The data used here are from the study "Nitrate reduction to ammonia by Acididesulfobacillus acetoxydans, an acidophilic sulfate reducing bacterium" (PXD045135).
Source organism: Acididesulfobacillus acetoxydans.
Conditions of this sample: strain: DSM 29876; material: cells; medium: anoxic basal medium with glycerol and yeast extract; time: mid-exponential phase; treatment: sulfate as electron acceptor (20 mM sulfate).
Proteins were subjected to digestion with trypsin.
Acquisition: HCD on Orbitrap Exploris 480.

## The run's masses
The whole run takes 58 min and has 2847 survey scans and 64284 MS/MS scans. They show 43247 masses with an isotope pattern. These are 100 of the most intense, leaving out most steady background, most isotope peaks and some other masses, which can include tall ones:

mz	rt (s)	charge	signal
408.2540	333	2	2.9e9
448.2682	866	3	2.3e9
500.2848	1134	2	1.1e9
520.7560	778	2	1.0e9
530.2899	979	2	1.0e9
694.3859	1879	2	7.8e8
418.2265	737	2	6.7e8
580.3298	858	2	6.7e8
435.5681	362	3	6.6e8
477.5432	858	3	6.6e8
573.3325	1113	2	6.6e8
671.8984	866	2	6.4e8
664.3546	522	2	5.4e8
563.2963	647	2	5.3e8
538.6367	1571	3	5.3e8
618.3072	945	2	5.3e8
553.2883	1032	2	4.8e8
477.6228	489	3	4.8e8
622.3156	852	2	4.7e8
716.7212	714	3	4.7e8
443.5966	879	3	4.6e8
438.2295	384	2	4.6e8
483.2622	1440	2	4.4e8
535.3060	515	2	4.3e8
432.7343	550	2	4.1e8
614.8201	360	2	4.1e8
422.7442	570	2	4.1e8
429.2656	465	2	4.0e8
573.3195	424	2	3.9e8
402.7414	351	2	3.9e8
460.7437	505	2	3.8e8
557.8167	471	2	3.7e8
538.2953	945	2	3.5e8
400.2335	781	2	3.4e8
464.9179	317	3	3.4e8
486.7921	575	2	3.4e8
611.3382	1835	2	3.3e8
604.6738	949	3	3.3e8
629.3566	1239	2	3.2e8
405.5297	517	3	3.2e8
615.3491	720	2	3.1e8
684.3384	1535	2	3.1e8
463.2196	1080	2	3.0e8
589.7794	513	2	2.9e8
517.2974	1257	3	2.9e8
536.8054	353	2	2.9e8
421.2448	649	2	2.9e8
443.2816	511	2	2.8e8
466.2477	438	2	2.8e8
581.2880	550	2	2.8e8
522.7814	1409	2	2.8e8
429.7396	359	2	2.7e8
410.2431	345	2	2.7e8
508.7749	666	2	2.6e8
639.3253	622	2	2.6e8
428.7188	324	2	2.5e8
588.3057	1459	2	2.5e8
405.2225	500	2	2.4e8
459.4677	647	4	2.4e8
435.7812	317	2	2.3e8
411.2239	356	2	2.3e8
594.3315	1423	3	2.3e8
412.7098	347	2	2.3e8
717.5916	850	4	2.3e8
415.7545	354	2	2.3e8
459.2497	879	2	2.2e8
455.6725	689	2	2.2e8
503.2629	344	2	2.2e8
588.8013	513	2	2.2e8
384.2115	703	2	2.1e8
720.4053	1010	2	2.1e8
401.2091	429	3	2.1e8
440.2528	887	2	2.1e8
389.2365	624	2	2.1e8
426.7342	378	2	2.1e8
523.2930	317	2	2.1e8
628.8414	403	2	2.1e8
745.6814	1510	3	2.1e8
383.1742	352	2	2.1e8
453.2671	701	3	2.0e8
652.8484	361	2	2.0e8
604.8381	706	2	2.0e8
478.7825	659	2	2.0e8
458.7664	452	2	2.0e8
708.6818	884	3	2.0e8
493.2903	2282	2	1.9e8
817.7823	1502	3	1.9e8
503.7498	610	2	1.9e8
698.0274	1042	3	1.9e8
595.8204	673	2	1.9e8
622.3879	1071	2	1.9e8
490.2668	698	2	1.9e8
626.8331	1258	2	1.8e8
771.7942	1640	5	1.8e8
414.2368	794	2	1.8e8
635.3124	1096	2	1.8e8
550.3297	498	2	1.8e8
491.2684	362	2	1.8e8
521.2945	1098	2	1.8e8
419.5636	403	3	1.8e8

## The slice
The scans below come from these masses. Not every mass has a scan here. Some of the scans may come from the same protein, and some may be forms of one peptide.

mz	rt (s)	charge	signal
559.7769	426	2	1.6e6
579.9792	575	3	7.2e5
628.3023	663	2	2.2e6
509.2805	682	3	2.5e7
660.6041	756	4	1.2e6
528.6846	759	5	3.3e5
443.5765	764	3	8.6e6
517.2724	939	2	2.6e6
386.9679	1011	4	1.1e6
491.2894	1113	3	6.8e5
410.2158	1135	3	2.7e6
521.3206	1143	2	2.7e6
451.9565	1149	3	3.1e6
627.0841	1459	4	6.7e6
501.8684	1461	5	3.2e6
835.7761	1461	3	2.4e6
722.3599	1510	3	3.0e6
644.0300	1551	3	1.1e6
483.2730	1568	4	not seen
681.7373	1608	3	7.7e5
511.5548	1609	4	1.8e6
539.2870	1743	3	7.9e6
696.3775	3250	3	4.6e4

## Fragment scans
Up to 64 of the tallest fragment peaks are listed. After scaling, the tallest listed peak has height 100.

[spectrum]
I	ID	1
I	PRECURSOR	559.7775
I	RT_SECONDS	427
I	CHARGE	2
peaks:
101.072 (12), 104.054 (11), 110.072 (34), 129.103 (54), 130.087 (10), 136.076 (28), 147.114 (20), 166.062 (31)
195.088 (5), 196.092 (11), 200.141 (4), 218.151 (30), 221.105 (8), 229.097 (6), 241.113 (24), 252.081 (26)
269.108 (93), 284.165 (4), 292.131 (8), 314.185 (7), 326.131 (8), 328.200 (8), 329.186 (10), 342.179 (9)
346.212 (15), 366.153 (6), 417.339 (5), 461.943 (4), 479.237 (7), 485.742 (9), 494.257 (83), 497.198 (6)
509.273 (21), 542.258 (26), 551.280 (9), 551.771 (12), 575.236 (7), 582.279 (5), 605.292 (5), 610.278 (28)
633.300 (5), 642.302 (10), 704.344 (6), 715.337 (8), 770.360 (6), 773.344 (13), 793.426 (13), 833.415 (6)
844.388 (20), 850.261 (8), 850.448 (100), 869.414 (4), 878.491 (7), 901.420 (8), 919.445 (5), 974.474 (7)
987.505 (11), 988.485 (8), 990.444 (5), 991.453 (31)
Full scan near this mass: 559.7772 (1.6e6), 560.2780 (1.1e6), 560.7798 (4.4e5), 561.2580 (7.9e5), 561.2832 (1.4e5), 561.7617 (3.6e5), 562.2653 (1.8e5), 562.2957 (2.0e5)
Proposed peptide: MHGGNIYQAK (prob. 99%)
Ions assigned:
y1: 147.114
y2: 218.151
y3: 346.212
y4: 509.273
y7: 793.426
y8: 850.448
y9: 987.505
y9(2+): 494.257
b2: 269.108
b3: 326.131
b5: 497.198
b6: 610.278
b7: 773.344
y1-18: 129.103
y1-17: 130.087
y2-18: 200.141
y3-18: 328.200
y3-17: 329.186
y8-17: 833.415
y9-17(2+): 485.742
a2: 241.113
internal-HG: 195.088
internal-YQ: 292.131
internal-GGNI: 342.179
internal-HGGN: 366.153
imm Q: 101.072
imm M: 104.054
imm H: 110.072
imm Y: 136.076

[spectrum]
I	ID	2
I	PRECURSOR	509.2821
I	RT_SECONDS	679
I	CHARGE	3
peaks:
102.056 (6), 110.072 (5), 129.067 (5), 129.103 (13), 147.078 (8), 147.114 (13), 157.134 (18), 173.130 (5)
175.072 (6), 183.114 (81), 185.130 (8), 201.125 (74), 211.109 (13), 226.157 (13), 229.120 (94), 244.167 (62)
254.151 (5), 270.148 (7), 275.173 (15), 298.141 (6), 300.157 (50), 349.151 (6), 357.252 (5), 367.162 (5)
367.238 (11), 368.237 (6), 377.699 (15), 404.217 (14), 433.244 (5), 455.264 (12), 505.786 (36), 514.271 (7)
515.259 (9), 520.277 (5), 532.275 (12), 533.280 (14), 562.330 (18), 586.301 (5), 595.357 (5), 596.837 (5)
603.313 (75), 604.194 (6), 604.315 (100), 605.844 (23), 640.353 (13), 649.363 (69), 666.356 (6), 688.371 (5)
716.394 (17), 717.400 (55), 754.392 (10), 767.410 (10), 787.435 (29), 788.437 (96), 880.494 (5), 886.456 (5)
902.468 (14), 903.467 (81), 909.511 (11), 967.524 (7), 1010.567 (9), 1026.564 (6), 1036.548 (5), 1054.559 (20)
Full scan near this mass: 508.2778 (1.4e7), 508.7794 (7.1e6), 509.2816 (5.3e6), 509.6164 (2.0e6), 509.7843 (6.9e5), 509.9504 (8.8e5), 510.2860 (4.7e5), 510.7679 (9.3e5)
Proposed peptide: EVSSLTGEKTHLPK (prob. 99%)
Ions assigned:
y1: 147.114
y2: 244.167
y3: 357.252
y5: 595.357
y8(2+): 455.264
y9: 1010.567
y9(2+): 505.786
y10(2+): 562.330
y11(2+): 605.844
y12(2+): 649.363
y12(3+): 433.244
b2: 229.120
y1-18: 129.103
y2-18: 226.157
y11-18(2+): 596.837
y12-18(2+): 640.353
b2-18: 211.109
b3-18: 298.141
a1: 102.056
a2: 201.125
imm H: 110.072
Likely interfering peptide: LDALAQEGAK/2 at m/z 508.28, with y3 275.173, b3 300.157, y4 404.217, y5 532.275, y6 603.313, y7 716.394, y8 787.435, y9 902.468

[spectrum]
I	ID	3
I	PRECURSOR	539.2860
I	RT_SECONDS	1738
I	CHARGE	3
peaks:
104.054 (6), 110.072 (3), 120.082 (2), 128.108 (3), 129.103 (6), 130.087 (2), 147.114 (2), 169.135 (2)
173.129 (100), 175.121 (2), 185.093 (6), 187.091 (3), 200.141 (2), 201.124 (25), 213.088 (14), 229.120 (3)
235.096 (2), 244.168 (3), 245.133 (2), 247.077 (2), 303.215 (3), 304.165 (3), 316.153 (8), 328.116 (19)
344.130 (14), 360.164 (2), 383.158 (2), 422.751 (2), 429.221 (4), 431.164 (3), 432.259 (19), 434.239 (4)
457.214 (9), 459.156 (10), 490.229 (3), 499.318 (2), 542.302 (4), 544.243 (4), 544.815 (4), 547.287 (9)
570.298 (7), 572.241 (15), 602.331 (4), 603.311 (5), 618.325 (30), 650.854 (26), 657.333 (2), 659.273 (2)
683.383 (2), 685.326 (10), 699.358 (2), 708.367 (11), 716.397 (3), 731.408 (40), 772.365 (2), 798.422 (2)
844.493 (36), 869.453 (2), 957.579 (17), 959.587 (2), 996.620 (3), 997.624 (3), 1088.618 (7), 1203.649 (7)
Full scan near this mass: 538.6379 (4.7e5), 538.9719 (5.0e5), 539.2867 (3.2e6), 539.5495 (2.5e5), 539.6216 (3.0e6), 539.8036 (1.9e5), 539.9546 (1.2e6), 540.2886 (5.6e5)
Proposed peptide: SLDPDMLLIADERK (prob. 99%)
Ions assigned:
y1: 147.114
y2: 303.215
y3: 432.259
y4: 547.287
y5: 618.325
y6: 731.408
y7: 844.493
y7(2+): 422.751
y8: 957.579
y9: 1088.618
y9(2+): 544.815
y10: 1203.649
y10(2+): 602.331
y11(2+): 650.854
y11(3+): 434.239
y12(2+): 708.367
b2: 201.124
b3: 316.153
b6: 659.273
b7: 772.365
y1-18: 129.103
y1-17: 130.087
y12-18(2+): 699.358
a2: 173.129
internal-DP-28: 185.093
internal-DP: 213.088
internal-LD: 229.120
internal-ML: 245.133
internal-DM: 247.077
internal-DPD: 328.116
internal-PDM: 344.130
internal-DML: 360.164
internal-PDML: 457.214
internal-DPDM: 459.156
internal-PDMLL: 570.298
internal-PDMLLI: 683.383
imm M: 104.054

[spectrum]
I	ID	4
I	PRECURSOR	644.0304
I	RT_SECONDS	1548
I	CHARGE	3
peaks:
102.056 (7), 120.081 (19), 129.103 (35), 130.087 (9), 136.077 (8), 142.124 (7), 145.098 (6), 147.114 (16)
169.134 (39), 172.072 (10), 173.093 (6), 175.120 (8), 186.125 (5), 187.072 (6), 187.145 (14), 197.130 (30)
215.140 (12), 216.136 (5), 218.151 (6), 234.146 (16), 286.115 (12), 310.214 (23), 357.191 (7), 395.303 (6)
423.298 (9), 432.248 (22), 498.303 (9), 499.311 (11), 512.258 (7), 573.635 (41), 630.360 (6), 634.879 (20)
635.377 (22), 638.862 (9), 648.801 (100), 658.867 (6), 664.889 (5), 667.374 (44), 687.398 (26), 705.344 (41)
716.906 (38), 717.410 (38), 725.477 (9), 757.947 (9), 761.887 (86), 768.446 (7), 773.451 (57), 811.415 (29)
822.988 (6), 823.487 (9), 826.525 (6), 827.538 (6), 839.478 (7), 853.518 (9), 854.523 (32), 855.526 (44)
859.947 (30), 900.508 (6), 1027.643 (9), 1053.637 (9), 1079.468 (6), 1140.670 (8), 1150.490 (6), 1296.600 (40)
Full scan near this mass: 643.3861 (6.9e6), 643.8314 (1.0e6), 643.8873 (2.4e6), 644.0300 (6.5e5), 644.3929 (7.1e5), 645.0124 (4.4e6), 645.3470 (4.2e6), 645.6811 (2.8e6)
Proposed peptide: GNNVLVGPAAVEHLDRLR (prob. 90%)
Ions assigned:
y1: 175.120
y11(2+): 638.862
y12(2+): 667.374
y13(2+): 716.906
y14(2+): 773.451
y15(2+): 822.988
b2: 172.072
b3: 286.115
y12-17(2+): 658.867
imm E: 102.056
y13(2+) M+1: 717.410
y15(2+) M+1: 823.487

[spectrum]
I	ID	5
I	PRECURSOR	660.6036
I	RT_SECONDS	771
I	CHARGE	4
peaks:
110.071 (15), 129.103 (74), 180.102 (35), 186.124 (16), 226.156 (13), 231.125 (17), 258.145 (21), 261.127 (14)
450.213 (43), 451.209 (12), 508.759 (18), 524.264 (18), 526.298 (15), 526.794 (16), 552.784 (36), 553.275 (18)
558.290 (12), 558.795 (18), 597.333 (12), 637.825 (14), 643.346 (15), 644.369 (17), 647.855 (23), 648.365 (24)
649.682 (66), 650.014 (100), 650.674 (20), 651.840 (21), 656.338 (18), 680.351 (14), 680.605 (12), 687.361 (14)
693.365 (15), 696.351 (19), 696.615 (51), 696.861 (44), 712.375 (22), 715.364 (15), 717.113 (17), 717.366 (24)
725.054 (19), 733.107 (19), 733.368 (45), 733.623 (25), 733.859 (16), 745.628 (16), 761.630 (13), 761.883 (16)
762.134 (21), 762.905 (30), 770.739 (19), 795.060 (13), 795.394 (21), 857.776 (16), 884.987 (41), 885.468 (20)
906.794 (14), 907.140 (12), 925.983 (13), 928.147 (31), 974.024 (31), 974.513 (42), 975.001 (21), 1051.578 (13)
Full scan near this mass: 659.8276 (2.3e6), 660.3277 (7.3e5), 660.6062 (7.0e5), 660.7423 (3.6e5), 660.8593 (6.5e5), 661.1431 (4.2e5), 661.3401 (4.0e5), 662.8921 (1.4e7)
Proposed peptide: SDKHPKPPEVTETAAPLRPQPSEK (prob. 90%)
Ions assigned:
y9: 1051.578
y9(2+): 526.298
y11(2+): 597.333
y12(2+): 647.855
y13(2+): 712.375
y14(2+): 762.905
y18(2+): 974.024
y18(3+): 649.682
b6: 693.365
b9(2+): 508.759
b10(2+): 558.290
y1-18: 129.103
y2-18: 258.145
b4-18: 450.213
b13-17(2+): 715.364
precursor-17(4+): 656.338
internal-PKPPEV: 648.365
imm H: 110.071
y9(2+) M+1: 526.794
y18(3+) M+1: 650.014

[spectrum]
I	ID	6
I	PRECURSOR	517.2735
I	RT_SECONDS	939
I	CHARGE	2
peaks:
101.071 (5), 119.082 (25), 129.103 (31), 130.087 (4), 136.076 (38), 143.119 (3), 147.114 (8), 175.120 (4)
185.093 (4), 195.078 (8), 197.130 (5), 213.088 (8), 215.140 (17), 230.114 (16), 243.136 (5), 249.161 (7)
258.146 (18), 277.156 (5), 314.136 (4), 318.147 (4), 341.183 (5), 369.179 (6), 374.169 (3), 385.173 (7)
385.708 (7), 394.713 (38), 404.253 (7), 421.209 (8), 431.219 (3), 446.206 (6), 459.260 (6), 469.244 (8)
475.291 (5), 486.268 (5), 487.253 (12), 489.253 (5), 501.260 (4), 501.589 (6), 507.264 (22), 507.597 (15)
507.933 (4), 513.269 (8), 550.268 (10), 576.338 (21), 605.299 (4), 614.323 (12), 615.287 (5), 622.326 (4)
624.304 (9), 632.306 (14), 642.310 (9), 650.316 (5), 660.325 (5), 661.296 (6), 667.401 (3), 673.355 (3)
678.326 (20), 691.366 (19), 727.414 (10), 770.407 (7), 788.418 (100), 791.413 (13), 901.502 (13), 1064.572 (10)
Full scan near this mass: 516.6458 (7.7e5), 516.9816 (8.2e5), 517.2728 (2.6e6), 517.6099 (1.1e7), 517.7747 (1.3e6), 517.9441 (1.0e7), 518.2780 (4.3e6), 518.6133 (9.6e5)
Proposed peptide: EIIQDM(ox)IR (prob. 90%)
Ions assigned:
y1: 175.120
y4: 550.268
y5: 678.326
y6: 791.413
b2: 243.136
y4-64: 486.268
y5-17: 661.296
y6-64: 727.414
a2: 215.140
imm Q: 101.071
Likely interfering peptide: TQSGIYLPDTAKEK/3 at m/z 517.61, with y1 147.114, b2 230.114, b4 374.169, y3 404.253, y4 475.291, b5 487.253, y5 576.338, b6 650.316, y6 691.366, y7 788.418, y8 901.502, y9 1064.572

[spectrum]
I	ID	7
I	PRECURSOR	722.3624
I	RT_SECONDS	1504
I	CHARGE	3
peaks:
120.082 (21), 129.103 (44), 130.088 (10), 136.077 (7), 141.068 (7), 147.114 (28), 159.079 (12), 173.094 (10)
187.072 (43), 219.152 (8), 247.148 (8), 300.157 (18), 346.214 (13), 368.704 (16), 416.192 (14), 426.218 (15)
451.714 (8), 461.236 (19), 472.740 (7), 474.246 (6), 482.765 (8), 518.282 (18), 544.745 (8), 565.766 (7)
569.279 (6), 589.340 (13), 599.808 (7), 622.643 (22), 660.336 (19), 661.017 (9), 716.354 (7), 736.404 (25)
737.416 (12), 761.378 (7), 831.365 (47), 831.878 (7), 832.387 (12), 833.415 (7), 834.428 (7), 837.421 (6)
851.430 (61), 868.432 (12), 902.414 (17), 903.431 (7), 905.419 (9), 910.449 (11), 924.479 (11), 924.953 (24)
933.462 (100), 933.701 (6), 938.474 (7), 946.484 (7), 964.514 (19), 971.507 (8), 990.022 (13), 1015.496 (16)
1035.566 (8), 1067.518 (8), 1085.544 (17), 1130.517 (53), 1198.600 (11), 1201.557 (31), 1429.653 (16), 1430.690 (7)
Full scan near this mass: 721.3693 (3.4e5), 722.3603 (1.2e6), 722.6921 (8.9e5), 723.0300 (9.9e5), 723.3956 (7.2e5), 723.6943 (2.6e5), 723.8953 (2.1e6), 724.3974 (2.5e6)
Proposed peptide: GEIPAREDFDALDFKDAQK (prob. 99%)
Ions assigned:
y1: 147.114
y3: 346.214
y4: 461.236
y5: 589.340
y6: 736.404
y6(2+): 368.704
y7: 851.430
y7(2+): 426.218
y8: 964.514
y8(2+): 482.765
y9: 1035.566
y9(2+): 518.282
y16(2+): 933.462
y16(3+): 622.643
y17(2+): 990.022
y17(3+): 660.336
b2: 187.072
b3: 300.157
b8: 868.432
b9: 1015.496
b10: 1130.517
b10(2+): 565.766
b11: 1201.557
b13: 1429.653
b16(2+): 910.449
y1-18: 129.103
y1-17: 130.088
y7-18: 833.415
y8-18: 946.484
y8-17(2+): 474.246
y16-17(2+): 924.953
a2: 159.079
precursor-18(3+): 716.354
imm F: 120.082

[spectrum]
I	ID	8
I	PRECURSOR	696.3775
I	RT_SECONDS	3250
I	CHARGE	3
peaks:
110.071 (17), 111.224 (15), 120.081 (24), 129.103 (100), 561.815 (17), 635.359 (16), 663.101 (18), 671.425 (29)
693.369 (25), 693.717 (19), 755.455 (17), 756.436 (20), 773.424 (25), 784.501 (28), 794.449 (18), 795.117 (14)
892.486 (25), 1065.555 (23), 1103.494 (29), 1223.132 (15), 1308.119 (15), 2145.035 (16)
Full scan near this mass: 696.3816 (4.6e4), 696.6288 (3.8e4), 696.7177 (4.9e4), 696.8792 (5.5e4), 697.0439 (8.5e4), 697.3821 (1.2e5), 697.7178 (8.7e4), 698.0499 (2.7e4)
Proposed peptide: (ac)-TLTSPDRRTLMAGNTAIAR (prob. 60%)
Ions assigned:
y8: 773.424
b12(2+): 693.369

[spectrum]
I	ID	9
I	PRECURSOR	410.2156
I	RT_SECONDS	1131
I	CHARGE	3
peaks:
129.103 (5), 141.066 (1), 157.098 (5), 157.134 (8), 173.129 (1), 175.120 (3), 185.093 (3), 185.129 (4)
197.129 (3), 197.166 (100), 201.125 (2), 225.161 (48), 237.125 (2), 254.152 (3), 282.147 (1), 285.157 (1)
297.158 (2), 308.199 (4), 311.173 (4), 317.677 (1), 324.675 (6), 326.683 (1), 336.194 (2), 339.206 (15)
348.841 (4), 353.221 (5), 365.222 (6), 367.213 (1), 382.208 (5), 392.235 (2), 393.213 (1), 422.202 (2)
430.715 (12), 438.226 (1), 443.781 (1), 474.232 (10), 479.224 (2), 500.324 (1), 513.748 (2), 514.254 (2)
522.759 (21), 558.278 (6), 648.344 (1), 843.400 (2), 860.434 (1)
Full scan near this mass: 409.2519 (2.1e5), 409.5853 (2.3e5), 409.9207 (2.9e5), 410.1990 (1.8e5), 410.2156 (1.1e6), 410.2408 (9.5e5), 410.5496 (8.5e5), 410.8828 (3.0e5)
Proposed peptide: IAPSPDWMRR (prob. 99%)
Ions assigned:
y1: 175.120
y4: 648.344
y4(2+): 324.675
y6(2+): 430.715
y7(2+): 474.232
y8(2+): 522.759
y8(3+): 348.841
y9(2+): 558.278
b2: 185.129
y6-17: 843.400
y6-17(2+): 422.202
y8-18(2+): 513.748
a2: 157.134
internal-PSP: 282.147
y8-18(2+) M+1: 514.254

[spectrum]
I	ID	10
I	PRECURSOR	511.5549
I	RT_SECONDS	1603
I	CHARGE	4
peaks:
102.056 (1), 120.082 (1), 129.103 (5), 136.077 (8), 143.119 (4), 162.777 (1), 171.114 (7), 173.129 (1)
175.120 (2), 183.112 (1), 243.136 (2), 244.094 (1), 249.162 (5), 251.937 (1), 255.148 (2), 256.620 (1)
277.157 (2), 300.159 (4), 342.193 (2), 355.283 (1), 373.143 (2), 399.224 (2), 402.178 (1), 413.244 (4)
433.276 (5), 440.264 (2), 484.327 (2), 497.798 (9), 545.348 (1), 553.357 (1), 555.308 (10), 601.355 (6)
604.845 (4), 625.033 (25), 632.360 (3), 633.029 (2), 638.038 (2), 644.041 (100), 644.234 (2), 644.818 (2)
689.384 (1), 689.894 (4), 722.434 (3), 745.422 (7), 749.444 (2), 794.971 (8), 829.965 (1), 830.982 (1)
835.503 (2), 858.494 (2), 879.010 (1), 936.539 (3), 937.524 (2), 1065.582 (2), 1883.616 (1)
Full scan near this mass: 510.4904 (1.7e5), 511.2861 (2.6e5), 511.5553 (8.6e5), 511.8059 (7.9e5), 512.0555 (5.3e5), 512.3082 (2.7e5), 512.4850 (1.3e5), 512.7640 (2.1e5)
Proposed peptide: LGAGRPLGLVDEVGRLPAPR (prob. 99%)
Ions assigned:
y1: 175.120
y4: 440.264
y8(2+): 433.276
y9(2+): 497.798
y10(2+): 555.308
y11(2+): 604.845
y13(2+): 689.894
y15(2+): 794.971
y17(3+): 601.355
y18(3+): 625.033
y19(3+): 644.041
b2: 171.114
b8: 722.434
y2-17: 255.148
y7-17: 749.444
a2: 143.119
internal-GAGR: 342.193
imm E: 102.056

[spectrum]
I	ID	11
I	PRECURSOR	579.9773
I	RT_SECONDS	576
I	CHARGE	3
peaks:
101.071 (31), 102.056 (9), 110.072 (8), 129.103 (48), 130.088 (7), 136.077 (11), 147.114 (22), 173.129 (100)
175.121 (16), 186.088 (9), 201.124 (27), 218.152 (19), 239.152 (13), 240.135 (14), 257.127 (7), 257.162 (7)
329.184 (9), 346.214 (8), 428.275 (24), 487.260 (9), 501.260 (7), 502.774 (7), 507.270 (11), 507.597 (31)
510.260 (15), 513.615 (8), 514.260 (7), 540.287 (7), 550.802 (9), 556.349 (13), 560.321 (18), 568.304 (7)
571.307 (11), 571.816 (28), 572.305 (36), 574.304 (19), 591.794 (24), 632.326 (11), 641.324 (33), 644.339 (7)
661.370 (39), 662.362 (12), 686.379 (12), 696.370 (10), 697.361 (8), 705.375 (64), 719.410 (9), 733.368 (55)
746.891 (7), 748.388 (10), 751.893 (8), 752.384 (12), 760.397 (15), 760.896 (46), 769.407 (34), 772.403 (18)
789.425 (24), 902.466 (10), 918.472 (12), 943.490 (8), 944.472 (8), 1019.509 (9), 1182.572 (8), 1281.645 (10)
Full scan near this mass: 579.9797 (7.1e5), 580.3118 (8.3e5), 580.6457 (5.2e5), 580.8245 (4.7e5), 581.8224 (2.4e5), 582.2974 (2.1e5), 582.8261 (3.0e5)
Proposed peptide: SLQKVYTEQTGREAK (prob. 99%)
Ions assigned:
y1: 147.114
y2: 218.152
y5: 560.321
y6: 661.370
y7: 789.425
y8: 918.472
y9: 1019.509
y9(2+): 510.260
y10: 1182.572
y10(2+): 591.794
y11: 1281.645
y11(2+): 641.324
y12(2+): 705.375
y13(2+): 769.407
b2: 201.124
b3: 329.184
b5: 556.349
b6: 719.410
b12(2+): 696.370
b13(2+): 760.896
y1-18: 129.103
y1-17: 130.088
y6-17: 644.339
y7-17: 772.403
y9-18(2+): 501.260
y11-18(2+): 632.326
y13-18(2+): 760.397
b13-18(2+): 751.893
b13-17(2+): 752.384
a2: 173.129
precursor-17(3+): 574.304
internal-QK: 257.162
imm Q: 101.071
imm E: 102.056
imm Y: 136.077

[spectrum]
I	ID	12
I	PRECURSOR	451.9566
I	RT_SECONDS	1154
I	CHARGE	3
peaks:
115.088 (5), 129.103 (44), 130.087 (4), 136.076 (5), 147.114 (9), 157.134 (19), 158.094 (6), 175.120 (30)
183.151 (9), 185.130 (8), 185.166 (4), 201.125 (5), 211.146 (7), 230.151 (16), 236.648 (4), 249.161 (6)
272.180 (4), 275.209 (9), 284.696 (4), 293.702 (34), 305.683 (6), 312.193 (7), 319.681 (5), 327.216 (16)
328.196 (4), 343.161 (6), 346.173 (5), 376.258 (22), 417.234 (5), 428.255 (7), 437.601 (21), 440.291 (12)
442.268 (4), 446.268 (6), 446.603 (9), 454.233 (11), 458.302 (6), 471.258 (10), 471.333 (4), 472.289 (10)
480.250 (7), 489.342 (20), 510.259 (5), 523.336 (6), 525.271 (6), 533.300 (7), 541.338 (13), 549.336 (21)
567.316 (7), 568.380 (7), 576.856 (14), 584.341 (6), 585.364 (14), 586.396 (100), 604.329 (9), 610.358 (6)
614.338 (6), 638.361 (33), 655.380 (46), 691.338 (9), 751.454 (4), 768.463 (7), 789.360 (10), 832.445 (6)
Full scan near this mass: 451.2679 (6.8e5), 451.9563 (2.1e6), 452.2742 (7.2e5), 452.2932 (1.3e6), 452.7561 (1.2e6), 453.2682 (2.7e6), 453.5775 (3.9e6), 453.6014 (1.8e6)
Proposed peptide: ALKDLNLPLTKK (prob. 99%)
Ions assigned:
y1: 147.114
y2: 275.209
y3: 376.258
y4: 489.342
y5: 586.396
y5(2+): 293.702
y10(2+): 585.364
b2: 185.130
b4: 428.255
b5: 541.338
b6: 655.380
b6(2+): 328.196
b7: 768.463
y1-18: 129.103
y1-17: 130.087
y4-18: 471.333
y5-18: 568.380
y5-18(2+): 284.696
y10-17(2+): 576.856
b6-17: 638.361
b6-17(2+): 319.681
a2: 157.134
internal-LP-28: 183.151
internal-LP: 211.146
internal-TK: 230.151
internal-PLT: 312.193
internal-DLN: 343.161
internal-PLTK: 440.291
internal-KDLN: 471.258
Likely interfering peptide: RAVPVDLASGIEK/3 at m/z 452.26, with b3 327.216, b5 523.336, y5 533.300, b7 751.454, y8 832.445

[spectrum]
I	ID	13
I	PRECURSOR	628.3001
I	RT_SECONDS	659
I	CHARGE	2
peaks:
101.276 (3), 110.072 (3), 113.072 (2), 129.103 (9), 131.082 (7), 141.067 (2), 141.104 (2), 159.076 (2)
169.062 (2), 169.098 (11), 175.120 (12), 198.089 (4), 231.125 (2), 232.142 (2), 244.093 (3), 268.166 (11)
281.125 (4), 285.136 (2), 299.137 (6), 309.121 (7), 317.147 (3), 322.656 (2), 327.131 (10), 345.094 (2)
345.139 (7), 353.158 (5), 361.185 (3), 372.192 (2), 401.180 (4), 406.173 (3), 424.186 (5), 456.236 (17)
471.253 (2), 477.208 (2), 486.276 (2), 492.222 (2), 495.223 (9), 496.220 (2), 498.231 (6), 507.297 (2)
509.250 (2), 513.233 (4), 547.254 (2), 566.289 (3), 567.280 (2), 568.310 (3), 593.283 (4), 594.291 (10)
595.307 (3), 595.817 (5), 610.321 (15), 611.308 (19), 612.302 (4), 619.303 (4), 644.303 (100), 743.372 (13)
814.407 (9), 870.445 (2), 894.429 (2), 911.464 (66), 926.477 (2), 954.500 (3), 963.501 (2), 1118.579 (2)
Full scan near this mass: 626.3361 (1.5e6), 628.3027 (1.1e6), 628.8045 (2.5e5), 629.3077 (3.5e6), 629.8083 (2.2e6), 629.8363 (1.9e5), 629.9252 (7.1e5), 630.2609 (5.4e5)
Proposed peptide: EGGTPAVPGEEGR (prob. 99%)
Ions assigned:
y1: 175.120
y2: 232.142
y3: 361.185
y5: 547.254
y6: 644.303
y6(2+): 322.656
y7: 743.372
y7(2+): 372.192
y8: 814.407
y9: 911.464
y9(2+): 456.236
b3: 244.093
b4: 345.139
b6: 513.233
b7: 612.302
y9-17: 894.429
b2-18: 169.062
b4-18: 327.131
b5-18: 424.186
b6-18: 495.223
b7-18: 594.291
a2: 159.076
a4: 317.147
precursor-18(2+): 619.303
internal-PA-28: 141.104
internal-PA: 169.098
internal-PAV: 268.166

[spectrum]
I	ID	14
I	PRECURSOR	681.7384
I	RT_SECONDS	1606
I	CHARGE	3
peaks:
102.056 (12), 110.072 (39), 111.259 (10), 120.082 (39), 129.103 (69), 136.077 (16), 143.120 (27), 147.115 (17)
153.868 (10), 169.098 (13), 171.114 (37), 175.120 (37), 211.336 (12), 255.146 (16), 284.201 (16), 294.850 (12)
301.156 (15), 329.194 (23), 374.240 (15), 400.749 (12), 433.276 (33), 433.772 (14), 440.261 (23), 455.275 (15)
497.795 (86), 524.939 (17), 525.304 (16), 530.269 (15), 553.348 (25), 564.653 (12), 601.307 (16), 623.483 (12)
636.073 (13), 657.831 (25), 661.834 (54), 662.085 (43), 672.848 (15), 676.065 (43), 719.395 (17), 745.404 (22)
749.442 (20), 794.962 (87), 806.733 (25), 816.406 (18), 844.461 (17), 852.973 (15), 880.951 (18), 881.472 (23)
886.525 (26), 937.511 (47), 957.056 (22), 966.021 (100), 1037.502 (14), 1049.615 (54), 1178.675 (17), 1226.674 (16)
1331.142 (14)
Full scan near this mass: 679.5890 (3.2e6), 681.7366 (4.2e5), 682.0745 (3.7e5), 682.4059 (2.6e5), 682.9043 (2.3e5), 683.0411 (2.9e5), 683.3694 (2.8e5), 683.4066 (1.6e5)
The same neutral mass as scan 10, in a different charge state and at about the same time. Shared peaks include that scan's b2, y1, y4, y8(2+), y9(2+) and y15(2+).
Proposed peptide: LGAGRPLGLVDEVGRLPAPR (prob. 90%)
Ions assigned:
y1: 175.120
y4: 440.261
y5: 553.348
y8(2+): 433.276
y9(2+): 497.795
y15(2+): 794.962
b2: 171.114
b5: 455.275
b11: 1049.615
b11(2+): 525.304
b12: 1178.675
b18(2+): 886.525
y2-17: 255.146
y7-17: 749.442
y19-17(2+): 957.056
a2: 143.120
precursor-17(3+): 676.065
imm E: 102.056

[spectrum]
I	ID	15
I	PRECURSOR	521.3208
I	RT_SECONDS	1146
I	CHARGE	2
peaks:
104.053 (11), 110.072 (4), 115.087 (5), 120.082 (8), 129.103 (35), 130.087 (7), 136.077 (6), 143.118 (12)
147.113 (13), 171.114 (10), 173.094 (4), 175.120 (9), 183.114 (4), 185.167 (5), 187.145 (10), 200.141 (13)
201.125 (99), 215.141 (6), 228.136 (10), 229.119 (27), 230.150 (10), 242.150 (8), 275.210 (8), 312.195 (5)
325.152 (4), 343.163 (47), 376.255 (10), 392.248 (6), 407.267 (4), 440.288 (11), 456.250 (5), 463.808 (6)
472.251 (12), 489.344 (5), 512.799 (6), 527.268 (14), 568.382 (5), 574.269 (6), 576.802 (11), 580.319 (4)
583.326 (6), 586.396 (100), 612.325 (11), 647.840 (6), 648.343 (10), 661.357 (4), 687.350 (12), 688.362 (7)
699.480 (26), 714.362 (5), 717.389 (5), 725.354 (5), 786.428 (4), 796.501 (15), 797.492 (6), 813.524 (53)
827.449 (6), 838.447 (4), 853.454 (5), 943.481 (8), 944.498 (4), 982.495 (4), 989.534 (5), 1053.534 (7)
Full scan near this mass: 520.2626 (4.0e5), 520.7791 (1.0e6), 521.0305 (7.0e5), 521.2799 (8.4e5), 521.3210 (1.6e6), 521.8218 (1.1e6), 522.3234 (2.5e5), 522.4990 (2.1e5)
Relative to scan 12, the neutral mass is about 312.22 Da lighter. The peaks in common include that scan's y1, y2, y3, y4 and y5. Moved by the same mass: scan 12's b5 to 229.119 (b2 here), b6 to 343.163 (b3 here), b7 to 456.250 (b4 here).
Proposed peptide: DLNLPLTKK (prob. 99%)
Ions assigned:
y1: 147.113
y2: 275.210
y3: 376.255
y4: 489.344
y5: 586.396
y6: 699.480
y7: 813.524
y7(2+): 407.267
y8(2+): 463.808
b2: 229.119
b3: 343.163
b4: 456.250
y1-18: 129.103
y1-17: 130.087
y5-18: 568.382
y7-17: 796.501
b3-18: 325.152
a2: 201.125
precursor-17(2+): 512.799
internal-LT-28: 187.145
internal-LN-28: 200.141
internal-LT: 215.141
internal-LN: 228.136
internal-TK: 230.150
internal-PLT: 312.195
internal-PLTK: 440.288
Likely interfering peptide: MNKAELVAAVAEKTDM(ox)SKK/4 at m/z 520.78, with b5 574.269, b6 687.350, y6 725.354, b7 786.428, y7 853.454, y8 982.495, y9 1053.534

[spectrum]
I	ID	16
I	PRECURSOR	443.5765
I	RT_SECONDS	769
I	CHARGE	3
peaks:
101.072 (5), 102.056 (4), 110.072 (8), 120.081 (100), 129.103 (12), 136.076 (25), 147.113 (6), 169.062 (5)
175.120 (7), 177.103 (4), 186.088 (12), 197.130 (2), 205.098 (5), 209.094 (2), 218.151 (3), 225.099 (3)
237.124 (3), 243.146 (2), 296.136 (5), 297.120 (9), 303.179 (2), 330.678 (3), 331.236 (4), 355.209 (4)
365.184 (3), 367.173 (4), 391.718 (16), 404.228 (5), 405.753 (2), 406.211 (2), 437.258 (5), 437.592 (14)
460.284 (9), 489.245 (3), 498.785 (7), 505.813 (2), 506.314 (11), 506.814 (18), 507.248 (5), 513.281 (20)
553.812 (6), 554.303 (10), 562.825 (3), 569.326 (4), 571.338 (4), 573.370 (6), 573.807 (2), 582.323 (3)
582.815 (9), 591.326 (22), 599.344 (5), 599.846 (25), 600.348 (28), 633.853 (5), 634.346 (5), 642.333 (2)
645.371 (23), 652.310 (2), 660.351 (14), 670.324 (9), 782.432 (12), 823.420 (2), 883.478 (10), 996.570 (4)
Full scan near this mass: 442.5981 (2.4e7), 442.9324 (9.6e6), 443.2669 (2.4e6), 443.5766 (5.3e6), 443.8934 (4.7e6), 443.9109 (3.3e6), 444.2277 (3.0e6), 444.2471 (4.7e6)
Proposed peptide: FGQLTHGQATIR (prob. 99%)
Ions assigned:
y1: 175.120
y6: 645.371
y7: 782.432
y7(2+): 391.718
y8: 883.478
y9: 996.570
y9(2+): 498.785
y11(2+): 591.326
b2: 205.098
y10-18(2+): 553.812
y10-17(2+): 554.303
y11-18(2+): 582.323
y11-17(2+): 582.815
a2: 177.103
internal-GQ: 186.088
internal-THG: 296.136
imm Q: 101.072
imm H: 110.072
imm F: 120.081
Likely interfering peptide: NKYTYFASHAK/3 at m/z 443.89, with y1 147.113, y2 218.151, b2 243.146, y3 355.209, b3 406.211, y5 513.281, y6 660.351, b5 670.324, y7 823.420

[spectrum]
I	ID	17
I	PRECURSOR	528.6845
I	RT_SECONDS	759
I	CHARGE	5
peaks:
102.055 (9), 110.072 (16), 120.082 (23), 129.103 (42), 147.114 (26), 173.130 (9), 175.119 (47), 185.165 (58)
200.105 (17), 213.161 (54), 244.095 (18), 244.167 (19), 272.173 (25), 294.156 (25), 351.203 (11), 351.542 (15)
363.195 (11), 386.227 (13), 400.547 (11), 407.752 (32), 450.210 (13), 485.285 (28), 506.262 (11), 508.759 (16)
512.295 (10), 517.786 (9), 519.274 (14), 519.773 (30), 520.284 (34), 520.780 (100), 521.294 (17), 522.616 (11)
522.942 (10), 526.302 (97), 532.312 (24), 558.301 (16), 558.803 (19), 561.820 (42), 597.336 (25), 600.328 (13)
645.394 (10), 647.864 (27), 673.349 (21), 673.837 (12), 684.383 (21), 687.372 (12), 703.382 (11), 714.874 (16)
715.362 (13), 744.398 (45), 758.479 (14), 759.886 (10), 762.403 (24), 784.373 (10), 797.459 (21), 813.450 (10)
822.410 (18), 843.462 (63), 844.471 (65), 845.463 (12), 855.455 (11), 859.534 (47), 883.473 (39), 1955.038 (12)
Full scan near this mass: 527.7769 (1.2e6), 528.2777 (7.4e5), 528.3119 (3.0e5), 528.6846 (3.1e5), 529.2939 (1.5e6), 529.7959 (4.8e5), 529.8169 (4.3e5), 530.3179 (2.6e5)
The same neutral mass as scan 5, in a different charge state and at about the same time. Shared peaks include scan 5's b9(2+), b10(2+), y9(2+), y11(2+) and y12(2+).
Proposed peptide: SDKHPKPPEVTETAAPLRPQPSEK (prob. 90%)
Ions assigned:
y1: 147.114
y3: 363.195
y9(2+): 526.302
y9(3+): 351.203
y10(2+): 561.820
y11(2+): 597.336
y12(2+): 647.864
b9(2+): 508.759
b10(2+): 558.301
b12(2+): 673.349
b17(3+): 600.328
b18: 1955.038
y1-18: 129.103
y9-17(2+): 517.786
y13-18(2+): 703.382
b4-18: 450.210
b13-18(2+): 714.874
b13-17(2+): 715.362
imm E: 102.055
imm H: 110.072
b10(2+) M+1: 558.803

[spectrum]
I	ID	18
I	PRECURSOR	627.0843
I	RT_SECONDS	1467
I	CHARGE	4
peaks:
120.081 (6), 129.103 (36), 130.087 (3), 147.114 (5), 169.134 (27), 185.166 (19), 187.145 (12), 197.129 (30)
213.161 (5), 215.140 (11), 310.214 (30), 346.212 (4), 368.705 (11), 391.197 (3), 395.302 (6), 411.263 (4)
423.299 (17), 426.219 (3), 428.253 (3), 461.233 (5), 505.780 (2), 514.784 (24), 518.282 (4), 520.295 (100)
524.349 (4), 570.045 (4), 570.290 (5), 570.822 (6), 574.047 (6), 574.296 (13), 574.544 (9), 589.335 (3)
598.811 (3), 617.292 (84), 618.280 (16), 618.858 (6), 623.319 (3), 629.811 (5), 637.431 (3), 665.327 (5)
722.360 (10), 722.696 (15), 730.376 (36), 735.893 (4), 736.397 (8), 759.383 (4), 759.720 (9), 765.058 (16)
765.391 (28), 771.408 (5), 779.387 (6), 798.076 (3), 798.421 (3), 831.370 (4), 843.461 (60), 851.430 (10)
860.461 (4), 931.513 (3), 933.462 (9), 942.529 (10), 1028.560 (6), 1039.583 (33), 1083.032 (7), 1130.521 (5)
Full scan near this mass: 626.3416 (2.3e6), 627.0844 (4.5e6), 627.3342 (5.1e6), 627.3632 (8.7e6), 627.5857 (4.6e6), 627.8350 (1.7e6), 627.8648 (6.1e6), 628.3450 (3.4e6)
Against scan 7, the neutral mass is about 340.24 Da heavier. The peaks in common include that scan's y4, y5, y6, y6(2+), y7, y7(2+), y9(2+) and y16(2+). Moved by the same mass, divided by the ion's charge: that scan's b10(2+) to 735.893 (b13(2+) here).
Proposed peptide: IVKGEIPAREDFDALDFKDAQK (prob. 99%)
Ions assigned:
y1: 147.114
y3: 346.212
y4: 461.233
y5: 589.335
y6: 736.397
y6(2+): 368.705
y7: 851.430
y7(2+): 426.219
y9(2+): 518.282
y16(2+): 933.462
y19(2+): 1083.032
y19(3+): 722.360
y20(3+): 765.058
y20(4+): 574.047
y21(3+): 798.076
y21(4+): 598.811
b2: 213.161
b13(2+): 735.893
b14(2+): 771.408
y1-18: 129.103
y1-17: 130.087
a2: 185.166
imm F: 120.081
y20(4+) M+1: 574.296
y20(4+) M+2: 574.544
y19(3+) M+1: 722.696
y20(3+) M+1: 765.391
Likely interfering peptide: LTPVLLPESER/2 at m/z 627.36, with b2 215.140, y3 391.197, b4 411.263, b5 524.349, y5 617.292, b6 637.431, y6 730.376, y7 843.461, y8 942.529, y9 1039.583

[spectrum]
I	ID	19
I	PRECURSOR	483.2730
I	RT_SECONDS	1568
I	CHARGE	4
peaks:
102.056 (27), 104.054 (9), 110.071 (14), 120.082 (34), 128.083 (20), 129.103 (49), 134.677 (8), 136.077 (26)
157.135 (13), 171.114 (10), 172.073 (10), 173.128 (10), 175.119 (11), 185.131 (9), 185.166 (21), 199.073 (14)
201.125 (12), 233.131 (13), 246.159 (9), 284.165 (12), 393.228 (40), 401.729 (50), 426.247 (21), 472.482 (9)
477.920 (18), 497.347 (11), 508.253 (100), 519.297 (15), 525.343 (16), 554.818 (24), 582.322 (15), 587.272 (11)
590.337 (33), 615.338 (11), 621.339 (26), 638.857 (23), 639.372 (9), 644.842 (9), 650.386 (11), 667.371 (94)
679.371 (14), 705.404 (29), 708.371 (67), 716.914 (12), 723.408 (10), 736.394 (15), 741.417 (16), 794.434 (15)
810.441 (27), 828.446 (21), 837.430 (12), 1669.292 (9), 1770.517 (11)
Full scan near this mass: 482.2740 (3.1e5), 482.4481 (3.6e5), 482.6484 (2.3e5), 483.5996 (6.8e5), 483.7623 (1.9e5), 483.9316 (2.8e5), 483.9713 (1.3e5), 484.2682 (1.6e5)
Same neutral mass as scan 4, at another charge and at about the same time. Recurring here: scan 4's b2, y1, y11(2+), y12(2+) and y13(2+).
Proposed peptide: GNNVLVGPAAVEHLDRLR (prob. 90%)
Ions assigned:
y1: 175.119
y8(2+): 519.297
y9(2+): 554.818
y10(2+): 590.337
y11(2+): 638.857
y11(3+): 426.247
y12(2+): 667.371
y13(2+): 716.914
b2: 172.073
imm E: 102.056
imm H: 110.071
Likely interfering peptide: KLPSVSESLDFAR/3 at m/z 483.60, with y2 246.159, y3 393.228, y4 508.253, b5 525.343, y5 621.339, y6 708.371, b7 741.417, b8 828.446

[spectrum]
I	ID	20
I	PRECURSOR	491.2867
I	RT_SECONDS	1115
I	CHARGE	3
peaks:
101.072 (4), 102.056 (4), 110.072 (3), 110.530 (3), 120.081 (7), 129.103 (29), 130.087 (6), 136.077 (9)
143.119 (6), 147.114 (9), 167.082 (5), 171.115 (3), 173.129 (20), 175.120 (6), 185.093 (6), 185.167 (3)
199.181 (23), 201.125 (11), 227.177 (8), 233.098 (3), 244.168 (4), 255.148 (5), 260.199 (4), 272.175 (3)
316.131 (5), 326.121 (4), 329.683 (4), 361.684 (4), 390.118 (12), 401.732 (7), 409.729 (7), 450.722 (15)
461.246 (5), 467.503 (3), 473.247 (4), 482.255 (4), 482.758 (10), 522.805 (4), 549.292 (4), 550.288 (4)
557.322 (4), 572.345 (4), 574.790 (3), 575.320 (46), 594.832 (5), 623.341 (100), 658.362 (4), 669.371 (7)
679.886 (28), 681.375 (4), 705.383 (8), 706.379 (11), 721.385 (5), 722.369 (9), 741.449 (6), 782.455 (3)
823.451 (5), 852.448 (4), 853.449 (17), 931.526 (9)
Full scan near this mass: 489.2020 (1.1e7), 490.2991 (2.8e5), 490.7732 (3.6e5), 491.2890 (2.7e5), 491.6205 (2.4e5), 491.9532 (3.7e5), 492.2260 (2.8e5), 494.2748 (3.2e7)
Proposed peptide: LLGYSRIPATQPR (prob. 99%)
Ions assigned:
y1: 175.120
y2: 272.175
y6: 669.371
y7: 782.455
y10(2+): 594.832
y11(2+): 623.341
y12(2+): 679.886
b2: 227.177
y2-17: 255.148
a2: 199.181
imm Q: 101.072
imm Y: 136.077

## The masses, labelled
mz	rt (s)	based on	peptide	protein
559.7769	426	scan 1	MHGGNIYQAK	Aminotransferase (A0A8S0WPH2)
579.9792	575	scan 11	SLQKVYTEQTGREAK	Beta-Ala-Xaa dipeptidase (A0A8S0WPU6)
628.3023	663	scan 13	EGGTPAVPGEEGR	Myo-inositol 2-dehydrogenase (A0A8S0XAA5)
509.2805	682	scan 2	EVSSLTGEKTHLPK	pheT
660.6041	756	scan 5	SDKHPKPPEVTETAAPLRPQPSEK	Uncharacterized protein (A0A8S0XAB8)
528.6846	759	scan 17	SDKHPKPPEVTETAAPLRPQPSEK	Uncharacterized protein (A0A8S0XAB8)
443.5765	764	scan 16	FGQLTHGQATIR	Myo-inositol 2-dehydrogenase (A0A8S0XAA5)
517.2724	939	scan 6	EIIQDM(ox)IR	Myo-inositol 2-dehydrogenase (A0A8S0XAA5)
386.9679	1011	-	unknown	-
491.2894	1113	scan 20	LLGYSRIPATQPR	pheT
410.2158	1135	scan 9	IAPSPDWMRR	pheT
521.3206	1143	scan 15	DLNLPLTKK	Beta-Ala-Xaa dipeptidase (A0A8S0WPU6)
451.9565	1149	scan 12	ALKDLNLPLTKK	Beta-Ala-Xaa dipeptidase (A0A8S0WPU6)
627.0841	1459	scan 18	IVKGEIPAREDFDALDFKDAQK	Uncharacterized protein (A0A8S0XAB8)
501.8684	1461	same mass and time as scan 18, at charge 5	IVKGEIPAREDFDALDFKDAQK	Uncharacterized protein (A0A8S0XAB8)
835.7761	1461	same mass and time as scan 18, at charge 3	IVKGEIPAREDFDALDFKDAQK	Uncharacterized protein (A0A8S0XAB8)
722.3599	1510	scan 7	GEIPAREDFDALDFKDAQK	Uncharacterized protein (A0A8S0XAB8)
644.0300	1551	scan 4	GNNVLVGPAAVEHLDRLR	Uncharacterized protein (A0A8S0XAB8)
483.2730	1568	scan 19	GNNVLVGPAAVEHLDRLR	Uncharacterized protein (A0A8S0XAB8)
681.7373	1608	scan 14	LGAGRPLGLVDEVGRLPAPR	pheT
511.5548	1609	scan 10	LGAGRPLGLVDEVGRLPAPR	pheT
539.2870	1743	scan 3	SLDPDMLLIADERK	pheT
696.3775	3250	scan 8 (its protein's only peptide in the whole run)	(ac)-TLTSPDRRTLMAGNTAIAR (uncertain)	Indolepyruvate oxidoreductase subunit IorA (A0A8S0W2Y6), if the peptide is right (rests on one peptide)

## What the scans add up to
- Scans 2, 3, 9, 10, 14 and 20: 5 peptides of Phenylalanine--tRNA ligase beta subunit (pheT, A0A8S0WEA0). These scans cover residues 183-196, 235-244, 304-317, 391-410 and 474-486 of its 804 residues.
- Scans 4, 5, 7, 17, 18 and 19: 4 peptides of Uncharacterized protein (DEACI_0292, A0A8S0XAB8). These scans cover residues 74-95 and 134-175 of its 220 residues.
- Scans 6, 13 and 16: 3 peptides of Myo-inositol 2-dehydrogenase (DEACI_0262, A0A8S0XAA5). These scans cover residues 148-159, 302-309 and 313-325 of its 354 residues.
- Scans 11, 12 and 15: 3 peptides of Beta-Ala-Xaa dipeptidase (DEACI_2857, A0A8S0WPU6). These scans cover residues 128-139 and 387-401 of its 459 residues.